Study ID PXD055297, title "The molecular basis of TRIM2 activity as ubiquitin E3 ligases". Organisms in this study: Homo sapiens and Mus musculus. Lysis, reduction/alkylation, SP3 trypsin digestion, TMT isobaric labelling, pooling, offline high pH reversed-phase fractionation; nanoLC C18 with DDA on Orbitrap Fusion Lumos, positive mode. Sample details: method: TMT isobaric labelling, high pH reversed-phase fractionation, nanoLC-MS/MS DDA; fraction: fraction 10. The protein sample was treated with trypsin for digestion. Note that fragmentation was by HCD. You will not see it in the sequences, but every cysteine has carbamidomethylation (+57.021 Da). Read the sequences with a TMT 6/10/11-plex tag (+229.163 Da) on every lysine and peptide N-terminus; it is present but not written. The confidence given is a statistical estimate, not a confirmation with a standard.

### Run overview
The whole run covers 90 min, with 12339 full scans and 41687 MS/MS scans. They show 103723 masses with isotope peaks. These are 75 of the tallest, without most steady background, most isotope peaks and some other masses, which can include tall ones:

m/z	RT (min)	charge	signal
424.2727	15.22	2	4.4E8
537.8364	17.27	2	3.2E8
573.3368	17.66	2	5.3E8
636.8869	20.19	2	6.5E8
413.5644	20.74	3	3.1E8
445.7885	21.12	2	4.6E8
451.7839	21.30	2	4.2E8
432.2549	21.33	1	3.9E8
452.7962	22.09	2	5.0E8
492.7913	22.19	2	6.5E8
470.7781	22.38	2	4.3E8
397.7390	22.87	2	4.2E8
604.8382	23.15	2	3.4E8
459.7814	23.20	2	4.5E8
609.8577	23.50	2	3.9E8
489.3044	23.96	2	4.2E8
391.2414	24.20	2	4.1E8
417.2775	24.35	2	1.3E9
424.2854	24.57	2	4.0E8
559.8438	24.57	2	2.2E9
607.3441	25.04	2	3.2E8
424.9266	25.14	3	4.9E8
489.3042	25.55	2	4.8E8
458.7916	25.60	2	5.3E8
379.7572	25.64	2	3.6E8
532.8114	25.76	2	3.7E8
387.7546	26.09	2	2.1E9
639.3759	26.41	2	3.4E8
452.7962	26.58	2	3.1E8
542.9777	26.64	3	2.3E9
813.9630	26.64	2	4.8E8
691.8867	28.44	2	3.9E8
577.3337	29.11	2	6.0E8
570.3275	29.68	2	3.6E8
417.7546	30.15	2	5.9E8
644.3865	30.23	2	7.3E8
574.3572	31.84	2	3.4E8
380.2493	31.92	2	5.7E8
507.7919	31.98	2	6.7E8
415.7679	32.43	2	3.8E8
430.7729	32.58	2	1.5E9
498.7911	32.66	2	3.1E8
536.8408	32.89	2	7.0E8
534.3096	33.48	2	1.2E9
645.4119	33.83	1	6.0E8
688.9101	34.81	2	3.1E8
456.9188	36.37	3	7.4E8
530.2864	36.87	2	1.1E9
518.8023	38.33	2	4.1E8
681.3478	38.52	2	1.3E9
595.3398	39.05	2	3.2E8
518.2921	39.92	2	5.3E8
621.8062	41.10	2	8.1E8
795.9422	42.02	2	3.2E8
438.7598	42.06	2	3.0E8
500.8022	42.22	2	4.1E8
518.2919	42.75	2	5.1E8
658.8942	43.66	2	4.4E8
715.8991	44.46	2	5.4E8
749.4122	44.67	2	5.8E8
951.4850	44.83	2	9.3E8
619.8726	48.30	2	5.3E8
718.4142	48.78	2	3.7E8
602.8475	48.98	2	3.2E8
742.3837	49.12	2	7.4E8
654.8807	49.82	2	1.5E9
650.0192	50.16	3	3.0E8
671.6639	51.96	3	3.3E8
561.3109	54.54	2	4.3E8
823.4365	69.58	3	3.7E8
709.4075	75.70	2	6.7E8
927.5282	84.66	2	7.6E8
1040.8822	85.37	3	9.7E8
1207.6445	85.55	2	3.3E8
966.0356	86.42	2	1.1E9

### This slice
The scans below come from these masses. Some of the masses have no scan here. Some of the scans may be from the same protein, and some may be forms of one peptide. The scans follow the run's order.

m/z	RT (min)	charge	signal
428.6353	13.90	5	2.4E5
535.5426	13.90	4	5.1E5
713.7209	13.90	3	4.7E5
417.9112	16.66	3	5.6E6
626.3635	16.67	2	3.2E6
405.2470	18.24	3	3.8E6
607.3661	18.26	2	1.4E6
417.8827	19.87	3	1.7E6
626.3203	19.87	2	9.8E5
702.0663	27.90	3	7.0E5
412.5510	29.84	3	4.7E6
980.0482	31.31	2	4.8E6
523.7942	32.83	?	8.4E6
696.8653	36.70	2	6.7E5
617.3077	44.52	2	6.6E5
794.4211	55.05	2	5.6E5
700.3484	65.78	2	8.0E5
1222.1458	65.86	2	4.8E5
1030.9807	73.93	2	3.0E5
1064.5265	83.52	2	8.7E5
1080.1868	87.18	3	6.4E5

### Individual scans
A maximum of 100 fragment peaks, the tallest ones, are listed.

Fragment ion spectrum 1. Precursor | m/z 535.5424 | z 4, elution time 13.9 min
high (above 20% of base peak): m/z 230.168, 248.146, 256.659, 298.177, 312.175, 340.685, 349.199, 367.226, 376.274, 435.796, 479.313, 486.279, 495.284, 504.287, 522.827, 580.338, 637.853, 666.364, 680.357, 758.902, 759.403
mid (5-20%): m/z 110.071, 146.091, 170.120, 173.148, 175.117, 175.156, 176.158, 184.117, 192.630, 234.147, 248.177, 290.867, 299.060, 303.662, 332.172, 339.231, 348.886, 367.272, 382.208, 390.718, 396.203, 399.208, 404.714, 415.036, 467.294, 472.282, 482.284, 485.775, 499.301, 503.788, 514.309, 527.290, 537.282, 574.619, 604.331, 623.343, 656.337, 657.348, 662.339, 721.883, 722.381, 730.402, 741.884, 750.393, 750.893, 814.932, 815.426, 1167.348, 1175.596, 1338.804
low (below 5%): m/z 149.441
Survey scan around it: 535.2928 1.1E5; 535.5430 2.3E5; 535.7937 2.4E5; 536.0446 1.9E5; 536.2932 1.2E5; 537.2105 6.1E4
Labelled peaks:
* 110.071 = imm. H
* 184.117 = b(1) 2+
* 230.168 = whole tag
* 248.146 = b(2) 2+
* 290.867 = y(3) 3+
* 303.662 = b(3)-NH3 2+
* 312.175 = b(3) 2+
* 332.172 = b(4)-NH3 2+
* 339.231 = a(1)
* 340.685 = b(4) 2+
* 348.886 = y(5) 3+
* 367.226 = b(1)
* 367.272 = y(2) 2+
* 376.274 = y(1)
* 396.203 = b(5)-NH3 2+
* 404.714 = b(5) 2+
* 435.796 = y(3) 2+
* 467.294 = a(2)
* 479.313 = y(4) 2+
* 495.284 = b(2)
* 514.309 = y(5)-NH3 2+
* 522.827 = y(5) 2+
* 580.338 = y(6) 2+
* 623.343 = b(3)
* 637.853 = y(7) 2+
* 666.364 = y(8) 2+
* 680.357 = b(4)
* 721.883 = y(9)-NH3 2+
* 722.381 = y(9)-NH3 2+ 13C
* 730.402 = y(9) 2+
* 750.393 = y(10)-NH3 2+
* 750.893 = y(10)-NH3 2+ 13C
* 758.902 = y(10) 2+
* 759.403 = y(10) 2+ 13C
Ranking:
1. HQQGQGDDSSHKK (prob. 0.99)

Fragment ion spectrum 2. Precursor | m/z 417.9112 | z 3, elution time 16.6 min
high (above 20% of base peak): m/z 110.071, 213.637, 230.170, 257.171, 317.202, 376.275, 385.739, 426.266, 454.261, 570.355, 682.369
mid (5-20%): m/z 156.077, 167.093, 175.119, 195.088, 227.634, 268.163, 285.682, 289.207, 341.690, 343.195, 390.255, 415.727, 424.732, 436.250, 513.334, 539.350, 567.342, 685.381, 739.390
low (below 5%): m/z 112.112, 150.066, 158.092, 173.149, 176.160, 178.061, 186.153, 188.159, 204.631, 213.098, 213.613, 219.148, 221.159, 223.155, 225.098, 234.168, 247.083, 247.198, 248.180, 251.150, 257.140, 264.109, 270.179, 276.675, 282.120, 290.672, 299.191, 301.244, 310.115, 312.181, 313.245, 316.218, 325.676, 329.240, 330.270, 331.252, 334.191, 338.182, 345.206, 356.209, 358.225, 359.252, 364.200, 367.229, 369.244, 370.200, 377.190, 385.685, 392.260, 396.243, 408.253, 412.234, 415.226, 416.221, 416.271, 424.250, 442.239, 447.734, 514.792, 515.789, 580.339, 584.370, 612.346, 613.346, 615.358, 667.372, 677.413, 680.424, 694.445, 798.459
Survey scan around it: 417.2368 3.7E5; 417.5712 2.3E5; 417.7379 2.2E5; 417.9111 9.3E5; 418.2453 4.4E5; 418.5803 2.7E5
Labelled peaks:
* 110.071 = imm. H
* 230.170 = whole tag
* 257.171 = y(2) 2+
* 285.682 = y(3) 2+
* 310.115 = int DGH
* 334.191 = y(4)-H2O 2+
* 341.690 = b(4) 2+
* 343.195 = y(4) 2+
* 359.252 = y(1)-NH3
* 367.229 = b(1)
* 370.200 = b(5) 2+
* 376.275 = y(1)
* 412.234 = prec-NH3 3+
* 513.334 = y(2)
* 539.350 = a(3)
* 567.342 = b(3)
* 570.355 = y(3)
* 667.372 = y(4)-H2O
* 682.369 = b(4)
* 685.381 = y(4)
* 739.390 = b(5)
Ranking:
1. HTVDGHK (prob. 0.90)

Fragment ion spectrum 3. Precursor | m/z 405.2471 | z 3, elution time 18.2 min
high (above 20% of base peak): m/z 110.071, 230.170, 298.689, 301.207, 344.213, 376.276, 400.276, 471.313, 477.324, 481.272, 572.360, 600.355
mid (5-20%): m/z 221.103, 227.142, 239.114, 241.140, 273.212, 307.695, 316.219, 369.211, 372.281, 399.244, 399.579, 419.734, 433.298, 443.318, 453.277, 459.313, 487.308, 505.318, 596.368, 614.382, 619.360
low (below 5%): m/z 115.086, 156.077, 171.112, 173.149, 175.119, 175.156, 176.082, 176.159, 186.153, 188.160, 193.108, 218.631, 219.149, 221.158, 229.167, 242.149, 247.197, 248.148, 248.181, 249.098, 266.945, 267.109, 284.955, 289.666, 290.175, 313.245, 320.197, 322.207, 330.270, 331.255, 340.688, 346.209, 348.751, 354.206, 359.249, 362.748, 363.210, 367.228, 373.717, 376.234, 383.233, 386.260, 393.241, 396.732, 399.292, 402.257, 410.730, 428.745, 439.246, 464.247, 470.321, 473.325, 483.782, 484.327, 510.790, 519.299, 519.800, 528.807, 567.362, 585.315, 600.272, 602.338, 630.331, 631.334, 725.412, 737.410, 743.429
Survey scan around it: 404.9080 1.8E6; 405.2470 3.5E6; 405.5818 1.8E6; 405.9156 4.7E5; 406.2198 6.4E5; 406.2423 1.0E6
Labelled peaks:
* 110.071 = imm. H
* 171.112 = int VA
* 221.103 = int HT-H2O
* 230.170 = whole tag
* 239.114 = int HT
* 249.098 = int EH-H2O
* 267.109 = int EH
* 273.212 = a(1)
* 298.689 = y(3)-H2O 2+
* 301.207 = b(1)
* 307.695 = y(3) 2+
* 359.249 = y(1)-NH3
* 363.210 = y(4)-H2O 2+
* 369.211 = b(5) 2+
* 372.281 = a(2)
* 376.276 = y(1)
* 399.244 = prec-H2O 3+
* 399.579 = prec-H2O 3+ 13C
* 400.276 = b(2)
* 410.730 = b(6)-H2O 2+
* 419.734 = b(6) 2+
* 443.318 = a(3)
* 459.313 = y(2)-H2O
* 471.313 = b(3)
* 477.324 = y(2)
* 572.360 = a(4)
* 596.368 = y(3)-H2O
* 600.355 = b(4)
* 614.382 = y(3)
* 725.412 = y(4)-H2O
* 737.410 = b(5)
* 743.429 = y(4)
Ranking:
1. AVAEHTK (prob. 0.99)

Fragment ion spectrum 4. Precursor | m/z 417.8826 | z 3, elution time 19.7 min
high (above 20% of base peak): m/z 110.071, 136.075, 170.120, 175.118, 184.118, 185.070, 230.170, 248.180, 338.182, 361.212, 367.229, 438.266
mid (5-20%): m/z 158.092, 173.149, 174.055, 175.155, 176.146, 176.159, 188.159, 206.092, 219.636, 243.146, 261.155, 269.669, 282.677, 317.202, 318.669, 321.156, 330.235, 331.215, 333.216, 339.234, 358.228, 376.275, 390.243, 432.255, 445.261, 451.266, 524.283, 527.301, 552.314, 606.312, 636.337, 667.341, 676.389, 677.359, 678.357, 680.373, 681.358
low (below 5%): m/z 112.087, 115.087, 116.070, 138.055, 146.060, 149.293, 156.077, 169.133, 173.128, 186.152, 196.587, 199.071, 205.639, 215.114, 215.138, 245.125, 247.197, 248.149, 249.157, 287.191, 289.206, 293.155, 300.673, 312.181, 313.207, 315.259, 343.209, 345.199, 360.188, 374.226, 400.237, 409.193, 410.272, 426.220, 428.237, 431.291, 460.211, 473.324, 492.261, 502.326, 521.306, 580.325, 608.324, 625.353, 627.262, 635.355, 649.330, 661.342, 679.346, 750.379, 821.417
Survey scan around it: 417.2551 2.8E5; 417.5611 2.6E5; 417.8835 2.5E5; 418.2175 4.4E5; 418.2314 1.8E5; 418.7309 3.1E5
Labelled peaks:
* 110.071 = imm. H
* 112.087 = imm. R-NH3
* 136.075 = imm. Y
* 158.092 = y(1)-NH3
* 175.118 = y(1)
* 184.118 = b(1) 2+
* 219.636 = b(2) 2+
* 230.170 = whole tag
* 293.155 = b(3) 2+
* 321.156 = y(2)-NH3
* 338.182 = y(2)
* 339.234 = a(1)
* 367.229 = b(1)
* 410.272 = a(2)
* 438.266 = b(2)
* 451.266 = y(3)
* 521.306 = b(3)-CH4SO
* 552.314 = y(4)
* 649.330 = y(5)-H2O
* 667.341 = y(5)
* 750.379 = y(6)-CH4SO
* 821.417 = y(7)-CH4SO
Ranking:
1. HAM[Oxidation]DTLYR (prob. 0.99)

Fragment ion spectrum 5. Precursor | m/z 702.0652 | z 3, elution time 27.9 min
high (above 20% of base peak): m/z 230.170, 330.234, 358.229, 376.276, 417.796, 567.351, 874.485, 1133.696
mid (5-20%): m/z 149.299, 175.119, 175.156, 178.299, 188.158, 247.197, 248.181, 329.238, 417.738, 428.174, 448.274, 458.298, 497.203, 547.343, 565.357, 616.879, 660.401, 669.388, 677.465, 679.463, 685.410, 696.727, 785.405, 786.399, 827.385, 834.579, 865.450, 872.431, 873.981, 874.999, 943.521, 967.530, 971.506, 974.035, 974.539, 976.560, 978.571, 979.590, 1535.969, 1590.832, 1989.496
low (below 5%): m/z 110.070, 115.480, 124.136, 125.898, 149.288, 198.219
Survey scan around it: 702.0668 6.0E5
Labelled peaks:
* 230.170 = whole tag
* 330.234 = a(1)
* 358.229 = b(1)
* 376.276 = y(1)
* 417.796 = y(3) 2+
* 567.351 = y(6) 2+
* 616.879 = y(7) 2+
* 660.401 = y(8) 2+
* 785.405 = b(5)
* 834.579 = y(3)
* 872.431 = b(6)
* 873.981 = y(12) 2+
* 971.506 = b(7)
* 1133.696 = y(6)
Ranking:
1. QPSQDSVPSDTKK (prob. 0.99)

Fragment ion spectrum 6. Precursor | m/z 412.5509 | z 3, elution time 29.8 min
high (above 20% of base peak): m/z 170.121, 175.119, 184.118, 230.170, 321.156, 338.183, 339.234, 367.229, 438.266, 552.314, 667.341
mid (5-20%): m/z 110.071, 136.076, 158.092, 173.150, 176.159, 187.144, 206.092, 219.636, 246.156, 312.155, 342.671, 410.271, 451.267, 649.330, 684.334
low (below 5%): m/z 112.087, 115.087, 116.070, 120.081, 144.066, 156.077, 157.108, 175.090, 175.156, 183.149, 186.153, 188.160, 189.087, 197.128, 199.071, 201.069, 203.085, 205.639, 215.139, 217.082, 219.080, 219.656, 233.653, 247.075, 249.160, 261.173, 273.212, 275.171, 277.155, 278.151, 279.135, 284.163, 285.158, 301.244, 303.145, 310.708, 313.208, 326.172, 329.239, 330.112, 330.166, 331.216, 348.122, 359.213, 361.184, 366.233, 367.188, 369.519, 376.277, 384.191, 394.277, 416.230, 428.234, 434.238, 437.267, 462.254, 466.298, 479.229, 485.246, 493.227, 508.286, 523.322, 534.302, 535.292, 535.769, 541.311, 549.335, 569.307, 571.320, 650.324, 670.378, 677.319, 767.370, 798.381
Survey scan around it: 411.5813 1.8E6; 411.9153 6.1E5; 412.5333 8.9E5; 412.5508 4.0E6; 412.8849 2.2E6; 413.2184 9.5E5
Relative to scan 4, this peptide measures about 16.00 Da lighter. Shared peaks include scan 4's b(1) 2+, b(2), b(2) 2+, y(1), y(2), y(3), y(4) and y(5). Moved by the same mass, divided by the ion's charge: that scan's b(3) 2+ to 285.158.
Labelled peaks:
* 110.071 = imm. H
* 112.087 = imm. R-NH3
* 136.076 = imm. Y
* 157.108 = y(1)-H2O
* 158.092 = y(1)-NH3
* 175.090 = int AM-CO
* 175.119 = y(1)
* 184.118 = b(1) 2+
* 187.144 = int TL-CO
* 189.087 = int DT-CO
* 197.128 = int TL-H2O
* 199.071 = int DT-H2O
* 203.085 = int AM
* 215.139 = int TL
* 217.082 = int DT
* 219.080 = int MD-CO
* 219.636 = b(2) 2+
* 230.170 = whole tag
* 247.075 = int MD
* 249.160 = int LY-CO
* 277.155 = int LY
* 285.158 = b(3) 2+
* 312.155 = int DTL-H2O
* 321.156 = y(2)-NH3
* 330.112 = int MDT-H2O
* 330.166 = int DTL
* 338.183 = y(2)
* 339.234 = a(1)
* 342.671 = b(4) 2+
* 348.122 = int MDT
* 367.229 = b(1)
* 384.191 = b(5)-H2O 2+
* 410.271 = a(2)
* 434.238 = y(3)-NH3
* 438.266 = b(2)
* 451.267 = y(3)
* 493.227 = int DTLY
* 534.302 = y(4)-H2O
* 535.292 = y(4)-NH3
* 541.311 = a(3)
* 552.314 = y(4)
* 569.307 = b(3)
* 649.330 = y(5)-H2O
* 667.341 = y(5)
* 684.334 = b(4)
* 767.370 = b(5)-H2O
* 798.381 = y(6)
Ranking:
1. HAMDTLYR (prob. 0.99)

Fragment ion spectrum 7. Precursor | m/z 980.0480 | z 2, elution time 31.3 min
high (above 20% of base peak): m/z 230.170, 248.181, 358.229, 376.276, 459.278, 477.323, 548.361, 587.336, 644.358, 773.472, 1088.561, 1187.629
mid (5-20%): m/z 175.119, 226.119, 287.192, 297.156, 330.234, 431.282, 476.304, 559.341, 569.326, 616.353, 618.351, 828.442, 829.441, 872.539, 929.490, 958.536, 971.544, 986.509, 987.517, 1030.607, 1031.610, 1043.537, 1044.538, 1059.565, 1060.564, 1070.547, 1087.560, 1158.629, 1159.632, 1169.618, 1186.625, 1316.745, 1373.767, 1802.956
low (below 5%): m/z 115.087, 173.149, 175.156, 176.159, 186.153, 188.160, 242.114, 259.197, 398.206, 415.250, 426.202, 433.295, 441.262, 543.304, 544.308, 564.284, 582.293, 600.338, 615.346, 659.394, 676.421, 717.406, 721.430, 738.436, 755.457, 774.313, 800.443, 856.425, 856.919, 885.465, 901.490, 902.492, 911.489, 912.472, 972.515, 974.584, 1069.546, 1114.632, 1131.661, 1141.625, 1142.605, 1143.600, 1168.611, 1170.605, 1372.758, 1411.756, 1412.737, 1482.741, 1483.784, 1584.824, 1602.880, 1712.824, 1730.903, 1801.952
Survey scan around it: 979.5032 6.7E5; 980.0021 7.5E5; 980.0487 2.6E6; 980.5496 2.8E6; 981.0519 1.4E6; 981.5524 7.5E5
Labelled peaks:
* 226.119 = int PQ
* 230.170 = whole tag
* 242.114 = int GPS
* 259.197 = a(1)
* 287.192 = b(1)
* 297.156 = int PQA
* 330.234 = a(2)
* 358.229 = b(2)
* 376.276 = y(1)
* 398.206 = int PQAT
* 431.282 = a(3)
* 441.262 = b(3)-H2O
* 459.278 = b(3)
* 477.323 = y(2)
* 548.361 = y(3)
* 559.341 = a(4)
* 569.326 = b(4)-H2O
* 587.336 = b(4)
* 644.358 = b(5)
* 659.394 = y(4)-NH3
* 676.421 = y(4)
* 755.457 = y(5)-H2O
* 773.472 = y(5)
* 800.443 = a(7)
* 828.442 = b(7)
* 829.441 = b(7) 13C
* 872.539 = y(6)
* 901.490 = a(8)
* 902.492 = a(8) 13C
* 912.472 = b(8)-NH3
* 929.490 = b(8)
* 971.544 = prec-NH3 2+
* 986.509 = b(9)
* 987.517 = b(9) 13C
* 1030.607 = y(8)
* 1031.610 = y(8) 13C
* 1059.565 = a(10)
* 1060.564 = a(10) 13C
* 1069.546 = b(10)-H2O
* 1087.560 = b(10)
* 1088.561 = b(10) 13C
* 1114.632 = y(9)-NH3
* 1131.661 = y(9)
* 1158.629 = a(11)
* 1168.611 = b(11)-H2O
* 1186.625 = b(11)
* 1372.758 = y(12)
* 1483.784 = y(13)-NH3
Ranking:
1. GATQGPSTGTVPQATK (prob. 0.99)

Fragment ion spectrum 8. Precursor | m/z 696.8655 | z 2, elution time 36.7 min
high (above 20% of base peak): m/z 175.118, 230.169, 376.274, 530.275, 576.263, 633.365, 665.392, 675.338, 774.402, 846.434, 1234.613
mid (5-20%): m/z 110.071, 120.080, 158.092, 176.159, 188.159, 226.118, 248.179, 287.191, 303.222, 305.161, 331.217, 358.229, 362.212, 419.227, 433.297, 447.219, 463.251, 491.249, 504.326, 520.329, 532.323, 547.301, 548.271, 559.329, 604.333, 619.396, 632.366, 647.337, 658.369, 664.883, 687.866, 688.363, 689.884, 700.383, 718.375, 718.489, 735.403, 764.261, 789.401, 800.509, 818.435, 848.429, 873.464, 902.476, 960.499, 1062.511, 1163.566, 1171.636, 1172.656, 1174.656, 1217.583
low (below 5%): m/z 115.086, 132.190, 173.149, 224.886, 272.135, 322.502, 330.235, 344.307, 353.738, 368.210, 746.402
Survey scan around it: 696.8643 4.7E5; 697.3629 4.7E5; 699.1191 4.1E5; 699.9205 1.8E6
Labelled peaks:
* 120.080 = imm. F
* 158.092 = y(1)-NH3
* 175.118 = y(1)
* 230.169 = whole tag
* 303.222 = a(1)
* 305.161 = y(2)-NH3
* 331.217 = b(1)
* 463.251 = a(2)
* 491.249 = b(2)
* 530.275 = y(4)-NH3
* 547.301 = y(4)
* 604.333 = b(3)
* 687.866 = prec-H2O 2+
* 688.363 = prec-H2O 2+ 13C
* 718.375 = b(4)
* 789.401 = y(6)
* 818.435 = a(5)
* 846.434 = b(5)
* 902.476 = y(7)
* 1062.511 = y(8)
Ranking:
1. TCINQPQFR (prob. 0.99)

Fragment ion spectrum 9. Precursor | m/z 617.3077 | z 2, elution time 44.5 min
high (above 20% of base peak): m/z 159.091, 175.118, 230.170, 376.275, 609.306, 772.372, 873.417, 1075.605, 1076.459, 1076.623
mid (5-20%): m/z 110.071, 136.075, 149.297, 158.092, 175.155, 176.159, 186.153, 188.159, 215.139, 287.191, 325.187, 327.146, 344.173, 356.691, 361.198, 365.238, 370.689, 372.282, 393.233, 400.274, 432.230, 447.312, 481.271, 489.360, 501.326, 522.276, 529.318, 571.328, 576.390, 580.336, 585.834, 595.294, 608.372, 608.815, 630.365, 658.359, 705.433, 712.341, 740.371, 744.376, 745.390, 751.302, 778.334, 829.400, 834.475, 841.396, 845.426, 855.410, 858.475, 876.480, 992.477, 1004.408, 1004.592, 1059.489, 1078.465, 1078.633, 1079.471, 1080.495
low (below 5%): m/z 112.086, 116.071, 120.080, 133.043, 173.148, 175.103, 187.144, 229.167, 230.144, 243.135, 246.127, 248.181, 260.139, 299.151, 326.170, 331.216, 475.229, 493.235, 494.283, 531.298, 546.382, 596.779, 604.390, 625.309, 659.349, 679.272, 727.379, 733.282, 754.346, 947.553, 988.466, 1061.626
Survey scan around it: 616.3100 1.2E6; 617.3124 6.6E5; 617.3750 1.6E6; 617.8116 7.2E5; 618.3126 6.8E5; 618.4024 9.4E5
Labelled peaks:
* 112.086 = imm. R-NH3
* 136.075 = imm. Y
* 158.092 = y(1)-NH3
* 159.091 = imm. W
* 175.118 = y(1)
* 230.170 = whole tag
* 344.173 = y(2)-NH3
* 361.198 = y(2)
* 365.238 = a(1)
* 393.233 = b(1)
* 494.283 = a(2)
* 522.276 = b(2)
* 609.306 = b(3)
* 625.309 = y(4)
* 712.341 = y(5)
* 744.376 = a(4)
* 772.372 = b(4)
* 845.426 = a(5)
* 855.410 = b(5)-H2O
* 873.417 = b(5)
* 1059.489 = b(6)
Ranking:
1. YESYTWR (prob. 0.98)

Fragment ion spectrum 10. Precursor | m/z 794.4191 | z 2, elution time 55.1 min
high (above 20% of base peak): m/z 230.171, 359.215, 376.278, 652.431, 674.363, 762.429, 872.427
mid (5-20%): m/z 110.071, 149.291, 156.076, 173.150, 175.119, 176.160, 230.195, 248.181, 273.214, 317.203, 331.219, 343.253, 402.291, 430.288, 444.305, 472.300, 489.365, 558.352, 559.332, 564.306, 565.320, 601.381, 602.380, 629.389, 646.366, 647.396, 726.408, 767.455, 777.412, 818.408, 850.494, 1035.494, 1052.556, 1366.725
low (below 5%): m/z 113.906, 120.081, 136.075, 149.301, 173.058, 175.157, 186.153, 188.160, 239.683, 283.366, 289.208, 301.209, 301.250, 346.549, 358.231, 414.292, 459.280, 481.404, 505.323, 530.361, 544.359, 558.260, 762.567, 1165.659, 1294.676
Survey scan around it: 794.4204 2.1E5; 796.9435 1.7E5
Labelled peaks:
* 136.075 = imm. Y
* 230.171 = whole tag
* 331.219 = a(1)
* 359.215 = b(1)
* 376.278 = y(1)
* 444.305 = a(2)
* 472.300 = b(2)
* 489.365 = y(2)
* 559.332 = b(3)
* 646.366 = a(4)
* 652.431 = y(3)
* 674.363 = b(4)
* 762.429 = prec-CH4SO 2+
* 767.455 = y(4)
* 850.494 = y(5)-CH4SO
* 872.427 = b(6)-CH4SO
* 1035.494 = b(7)-CH4SO
* 1052.556 = y(7)-CH4SO
Ranking:
1. ELSDM[Oxidation]DYLK (prob. 0.99)

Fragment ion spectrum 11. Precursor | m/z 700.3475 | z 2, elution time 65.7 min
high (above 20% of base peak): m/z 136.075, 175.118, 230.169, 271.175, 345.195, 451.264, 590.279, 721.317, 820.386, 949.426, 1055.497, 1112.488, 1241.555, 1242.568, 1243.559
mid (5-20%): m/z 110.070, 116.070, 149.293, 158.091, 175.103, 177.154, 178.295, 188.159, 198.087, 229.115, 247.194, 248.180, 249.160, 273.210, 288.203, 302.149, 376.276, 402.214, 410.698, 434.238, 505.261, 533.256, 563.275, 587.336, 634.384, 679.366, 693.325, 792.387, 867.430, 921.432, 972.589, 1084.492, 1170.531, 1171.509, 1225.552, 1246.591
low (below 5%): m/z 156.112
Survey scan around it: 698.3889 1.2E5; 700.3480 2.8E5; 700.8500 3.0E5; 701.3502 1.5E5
Labelled peaks:
* 136.075 = imm. Y
* 158.091 = y(1)-NH3
* 175.118 = y(1)
* 229.115 = int VE
* 230.169 = whole tag
* 271.175 = y(2)-NH3
* 288.203 = y(2)
* 345.195 = b(1)
* 402.214 = b(2)
* 434.238 = y(3)-NH3
* 451.264 = y(3)
* 505.261 = a(3)
* 533.256 = b(3)
* 563.275 = y(4)-NH3
* 590.279 = b(4)
* 693.325 = a(5)
* 721.317 = b(5)
* 792.387 = a(6)
* 820.386 = b(6)
* 867.430 = y(7)
* 921.432 = a(7)
* 949.426 = b(7)
* 1055.497 = y(9)
* 1084.492 = a(8)
* 1112.488 = b(8)
Ranking:
1. DGMGMVEYLR (prob. 0.99)

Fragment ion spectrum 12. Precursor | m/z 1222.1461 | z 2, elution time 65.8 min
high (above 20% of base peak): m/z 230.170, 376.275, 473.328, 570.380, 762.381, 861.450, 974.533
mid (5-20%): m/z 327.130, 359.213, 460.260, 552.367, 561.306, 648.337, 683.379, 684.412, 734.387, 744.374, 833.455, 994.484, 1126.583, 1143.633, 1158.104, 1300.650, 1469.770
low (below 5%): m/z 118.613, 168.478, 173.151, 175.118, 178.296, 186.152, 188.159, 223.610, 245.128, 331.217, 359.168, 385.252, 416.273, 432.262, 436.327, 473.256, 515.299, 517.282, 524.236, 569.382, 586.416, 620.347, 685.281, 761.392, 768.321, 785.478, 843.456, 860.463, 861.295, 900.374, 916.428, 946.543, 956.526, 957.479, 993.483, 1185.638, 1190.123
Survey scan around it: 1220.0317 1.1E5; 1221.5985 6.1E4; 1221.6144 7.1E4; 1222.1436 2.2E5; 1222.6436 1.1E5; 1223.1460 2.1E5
Labelled peaks:
* 230.170 = whole tag
* 245.128 = int PF
* 327.130 = int PND
* 331.217 = a(1)
* 359.168 = int PFN
* 359.213 = b(1)
* 376.275 = y(1)
* 432.262 = a(2)
* 460.260 = b(2)
* 473.328 = y(2)
* 552.367 = y(3)-H2O
* 561.306 = b(3)
* 570.380 = y(3)
* 620.347 = a(4)
* 648.337 = b(4)
* 734.387 = a(5)
* 744.374 = b(5)-H2O
* 762.381 = b(5)
* 785.478 = y(5)
* 833.455 = a(6)
* 861.450 = b(6)
* 946.543 = a(7)
* 956.526 = b(7)-H2O
* 974.533 = b(7)
* 1143.633 = y(8)
* 1185.638 = b(9)
* 1300.650 = b(10)
Ranking:
1. ETTSNVLPNDPFNTNPPK (prob. 0.99)

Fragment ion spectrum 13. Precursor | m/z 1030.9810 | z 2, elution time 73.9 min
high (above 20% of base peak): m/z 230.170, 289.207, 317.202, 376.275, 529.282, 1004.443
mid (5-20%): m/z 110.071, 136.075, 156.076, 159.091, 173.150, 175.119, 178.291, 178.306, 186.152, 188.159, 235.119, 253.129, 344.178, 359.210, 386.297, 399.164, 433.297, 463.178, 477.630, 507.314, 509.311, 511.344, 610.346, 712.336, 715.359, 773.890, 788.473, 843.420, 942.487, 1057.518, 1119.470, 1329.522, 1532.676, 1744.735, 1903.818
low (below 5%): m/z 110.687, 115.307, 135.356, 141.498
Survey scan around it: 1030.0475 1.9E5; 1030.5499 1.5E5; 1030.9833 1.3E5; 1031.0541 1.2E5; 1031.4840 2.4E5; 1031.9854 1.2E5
Labelled peaks:
* 136.075 = imm. Y
* 159.091 = imm. W
* 175.119 = y(1)
* 230.170 = whole tag
* 289.207 = a(1)
* 317.202 = b(1)
* 399.164 = int PDW
* 529.282 = b(3)
* 712.336 = y(5)
* 715.359 = b(4)
* 843.420 = b(5)
* 942.487 = b(6)
* 1004.443 = y(7)
* 1057.518 = b(7)
* 1119.470 = y(8)
* 1532.676 = y(11)
Ranking:
1. SPDWQVDYESYTWR (prob. 0.99)

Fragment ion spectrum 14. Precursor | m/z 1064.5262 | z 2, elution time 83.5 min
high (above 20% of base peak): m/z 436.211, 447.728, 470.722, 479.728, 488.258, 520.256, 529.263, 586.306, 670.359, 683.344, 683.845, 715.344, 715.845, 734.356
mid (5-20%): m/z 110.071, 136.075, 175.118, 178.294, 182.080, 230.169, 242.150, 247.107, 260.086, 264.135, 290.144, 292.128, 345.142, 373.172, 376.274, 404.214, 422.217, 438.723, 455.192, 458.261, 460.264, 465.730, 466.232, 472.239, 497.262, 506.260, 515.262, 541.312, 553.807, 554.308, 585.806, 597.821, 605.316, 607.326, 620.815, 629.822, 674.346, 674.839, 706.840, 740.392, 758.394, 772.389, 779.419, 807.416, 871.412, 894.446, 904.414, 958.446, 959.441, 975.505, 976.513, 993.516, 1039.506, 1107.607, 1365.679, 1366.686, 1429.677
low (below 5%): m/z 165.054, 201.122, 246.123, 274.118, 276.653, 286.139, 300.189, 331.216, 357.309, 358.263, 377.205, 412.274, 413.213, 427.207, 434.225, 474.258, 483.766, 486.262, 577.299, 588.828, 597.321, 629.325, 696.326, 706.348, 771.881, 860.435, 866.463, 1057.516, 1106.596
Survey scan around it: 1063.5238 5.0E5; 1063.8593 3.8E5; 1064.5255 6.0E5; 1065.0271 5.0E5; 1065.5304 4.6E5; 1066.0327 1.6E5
Labelled peaks:
* 110.071 = imm. H
* 136.075 = imm. Y
* 182.080 = y(1)
* 230.169 = whole tag
* 345.142 = y(2)
* 377.205 = b(1)
* 412.274 = b(2)-CH4SO
* 455.192 = y(3)-H2O
* 458.261 = b(2)-H2O
* 541.312 = b(3)-CH4SO
* 585.806 = b(8) 2+
* 586.306 = b(8) 2+ 13C
* 605.316 = b(3)
* 629.325 = b(9) 2+
* 629.822 = b(9) 2+ 13C
* 670.359 = b(4)-CH4SO
* 706.348 = b(11)-H2O 2+
* 715.344 = b(11) 2+
* 715.845 = b(11) 2+ 13C
* 734.356 = b(4)
* 771.881 = b(12) 2+
* 807.416 = b(5)-CH4SO
* 871.412 = b(5)
* 894.446 = b(6)-CH4SO
* 958.446 = b(6)
* 959.441 = b(6) 13C
* 993.516 = b(7)-CH4SO
* 1039.506 = b(7)-H2O
* 1057.516 = b(7)
* 1106.596 = b(8)-CH4SO
* 1107.607 = b(8)-CH4SO 13C
* 1365.679 = b(11)-CH4SO
* 1366.686 = b(11)-CH4SO 13C
* 1429.677 = b(11)
Ranking:
1. M[Oxidation]VEEHSVLSGDILQYY (prob. 0.99)

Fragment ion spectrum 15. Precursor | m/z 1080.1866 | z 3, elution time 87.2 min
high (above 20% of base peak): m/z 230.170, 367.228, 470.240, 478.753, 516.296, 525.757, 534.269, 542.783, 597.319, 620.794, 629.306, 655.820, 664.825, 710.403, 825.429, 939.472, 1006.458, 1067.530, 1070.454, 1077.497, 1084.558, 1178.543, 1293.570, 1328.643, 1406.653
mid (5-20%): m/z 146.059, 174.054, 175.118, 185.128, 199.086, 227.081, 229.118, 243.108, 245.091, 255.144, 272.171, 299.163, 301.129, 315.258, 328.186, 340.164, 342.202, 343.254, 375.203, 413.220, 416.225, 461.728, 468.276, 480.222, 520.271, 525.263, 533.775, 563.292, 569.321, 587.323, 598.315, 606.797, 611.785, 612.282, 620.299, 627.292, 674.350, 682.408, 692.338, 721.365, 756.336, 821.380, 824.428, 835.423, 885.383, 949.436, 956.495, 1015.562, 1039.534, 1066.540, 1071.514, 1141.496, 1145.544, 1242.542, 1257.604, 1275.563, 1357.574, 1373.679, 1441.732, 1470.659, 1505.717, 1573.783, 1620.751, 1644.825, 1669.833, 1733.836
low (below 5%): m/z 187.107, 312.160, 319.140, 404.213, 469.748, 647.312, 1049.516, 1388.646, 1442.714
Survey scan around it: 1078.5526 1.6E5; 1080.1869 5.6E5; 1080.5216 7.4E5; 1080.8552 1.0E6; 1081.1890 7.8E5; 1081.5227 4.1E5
Labelled peaks:
* 175.118 = y(1)
* 185.128 = int AI
* 229.118 = int ID
* 230.170 = whole tag
* 243.108 = int NQ
* 299.163 = b(3) 2+
* 319.140 = int QW[Trp->Kynurenin]
* 328.186 = int LDV
* 342.202 = int ILD
* 367.228 = b(1)
* 375.203 = int W[Trp->Kynurenin]AI
* 404.213 = b(5)-H2O 2+
* 413.220 = b(5) 2+
* 416.225 = y(4)-CH4SO
* 461.728 = b(6)-NH3 2+
* 468.276 = b(2)
* 470.240 = b(6) 2+
* 480.222 = y(4)
* 525.263 = b(7)-H2O 2+
* 525.757 = b(7)-NH3 2+
* 534.269 = b(7) 2+
* 563.292 = y(5)-CH4SO
* 569.321 = a(3)
* 597.319 = b(3)
* 620.299 = b(8)-H2O 2+
* 620.794 = b(8)-NH3 2+
* 627.292 = y(5)
* 629.306 = b(8) 2+
* 655.820 = b(9)-H2O 2+
* 664.825 = b(9) 2+
* 682.408 = a(4)
* 692.338 = y(6)-CH4SO
* 710.403 = b(4)
* 721.365 = b(10) 2+
* 756.336 = y(6)
* 821.380 = y(7)-CH4SO
* 825.429 = b(5)
* 835.423 = b(12) 2+
* 885.383 = y(7)
* 939.472 = b(6)
* 949.436 = y(8)-CH4SO
* 1006.458 = y(9)-CH4SO
* 1039.534 = a(7)
* 1067.530 = b(7)
* 1070.454 = y(9)
* 1077.497 = y(10)-CH4SO
* 1141.496 = y(10)
* 1178.543 = y(11)-CH4SO
* 1242.542 = y(11)
* 1257.604 = b(8)
* 1293.570 = y(12)-CH4SO
* 1328.643 = b(9)
* 1357.574 = y(12)
* 1406.653 = y(13)-CH4SO
* 1441.732 = b(10)
* 1470.659 = y(13)
* 1505.717 = y(14)-CH4SO
* 1620.751 = y(15)-CH4SO
* 1669.833 = b(12)
* 1733.836 = y(16)-CH4SO
Ranking:
1. HTEIDNQW[Trp->Kynurenin]AILDVLDTAGQEEFSAM[Oxidation]R (prob. 0.90)

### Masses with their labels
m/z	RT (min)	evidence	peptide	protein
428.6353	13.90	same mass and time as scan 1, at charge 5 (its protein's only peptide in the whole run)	HQQGQGDDSSHKK	Dyrk1a (rests on one peptide)
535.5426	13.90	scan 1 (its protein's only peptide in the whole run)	HQQGQGDDSSHKK	Dyrk1a (rests on one peptide)
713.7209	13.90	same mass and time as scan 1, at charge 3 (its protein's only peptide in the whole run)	HQQGQGDDSSHKK	Dyrk1a (rests on one peptide)
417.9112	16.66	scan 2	HTVDGHK	Rbm19
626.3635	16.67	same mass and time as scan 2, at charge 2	HTVDGHK	Rbm19
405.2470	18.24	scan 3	AVAEHTK	Prepl
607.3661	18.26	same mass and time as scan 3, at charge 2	AVAEHTK	Prepl
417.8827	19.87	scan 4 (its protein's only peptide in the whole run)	HAM[Oxidation]DTLYR	Mta3 (rests on one peptide)
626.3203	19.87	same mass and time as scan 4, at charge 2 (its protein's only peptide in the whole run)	HAM[Oxidation]DTLYR	Mta3 (rests on one peptide)
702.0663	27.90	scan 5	QPSQDSVPSDTKK	Rbm19
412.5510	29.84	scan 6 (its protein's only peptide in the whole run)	HAMDTLYR	Mta3 (rests on one peptide)
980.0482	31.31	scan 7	GATQGPSTGTVPQATK	Znf830
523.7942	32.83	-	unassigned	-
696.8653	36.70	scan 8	TCINQPQFR	Eef1g
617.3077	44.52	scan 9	YESYTWR	Eef1g
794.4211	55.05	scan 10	ELSDM[Oxidation]DYLK	Rbm19
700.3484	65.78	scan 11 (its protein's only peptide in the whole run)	DGMGMVEYLR	Srsf9 (rests on one peptide)
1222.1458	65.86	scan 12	ETTSNVLPNDPFNTNPPK	Znf830
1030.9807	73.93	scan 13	SPDWQVDYESYTWR	Eef1g
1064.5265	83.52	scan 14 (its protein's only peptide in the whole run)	M[Oxidation]VEEHSVLSGDILQYY	Ttyh3 (rests on one peptide)
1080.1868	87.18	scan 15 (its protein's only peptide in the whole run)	HTEIDNQW[Trp->Kynurenin]AILDVLDTAGQEEFSAM[Oxidation]R	Mras (rests on one peptide)

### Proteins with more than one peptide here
- Scans 2, 5 and 10: 3 peptides of Probable RNA-binding protein 19 (Rbm19, Q8R3C6). These scans cover residues 101-113, 207-215 and 789-795 of its 952 residues.
- Scans 7 and 12: 2 peptides of Zinc finger protein 830 (Znf830, Q8R1N0). These scans cover residues 87-102 and 190-207 of its 363 residues.
- Scans 8, 9 and 13: 3 peptides of Elongation factor 1-gamma (Eef1g, Q9D8N0). These scans cover residues 193-201 and 387-400 of its 437 residues.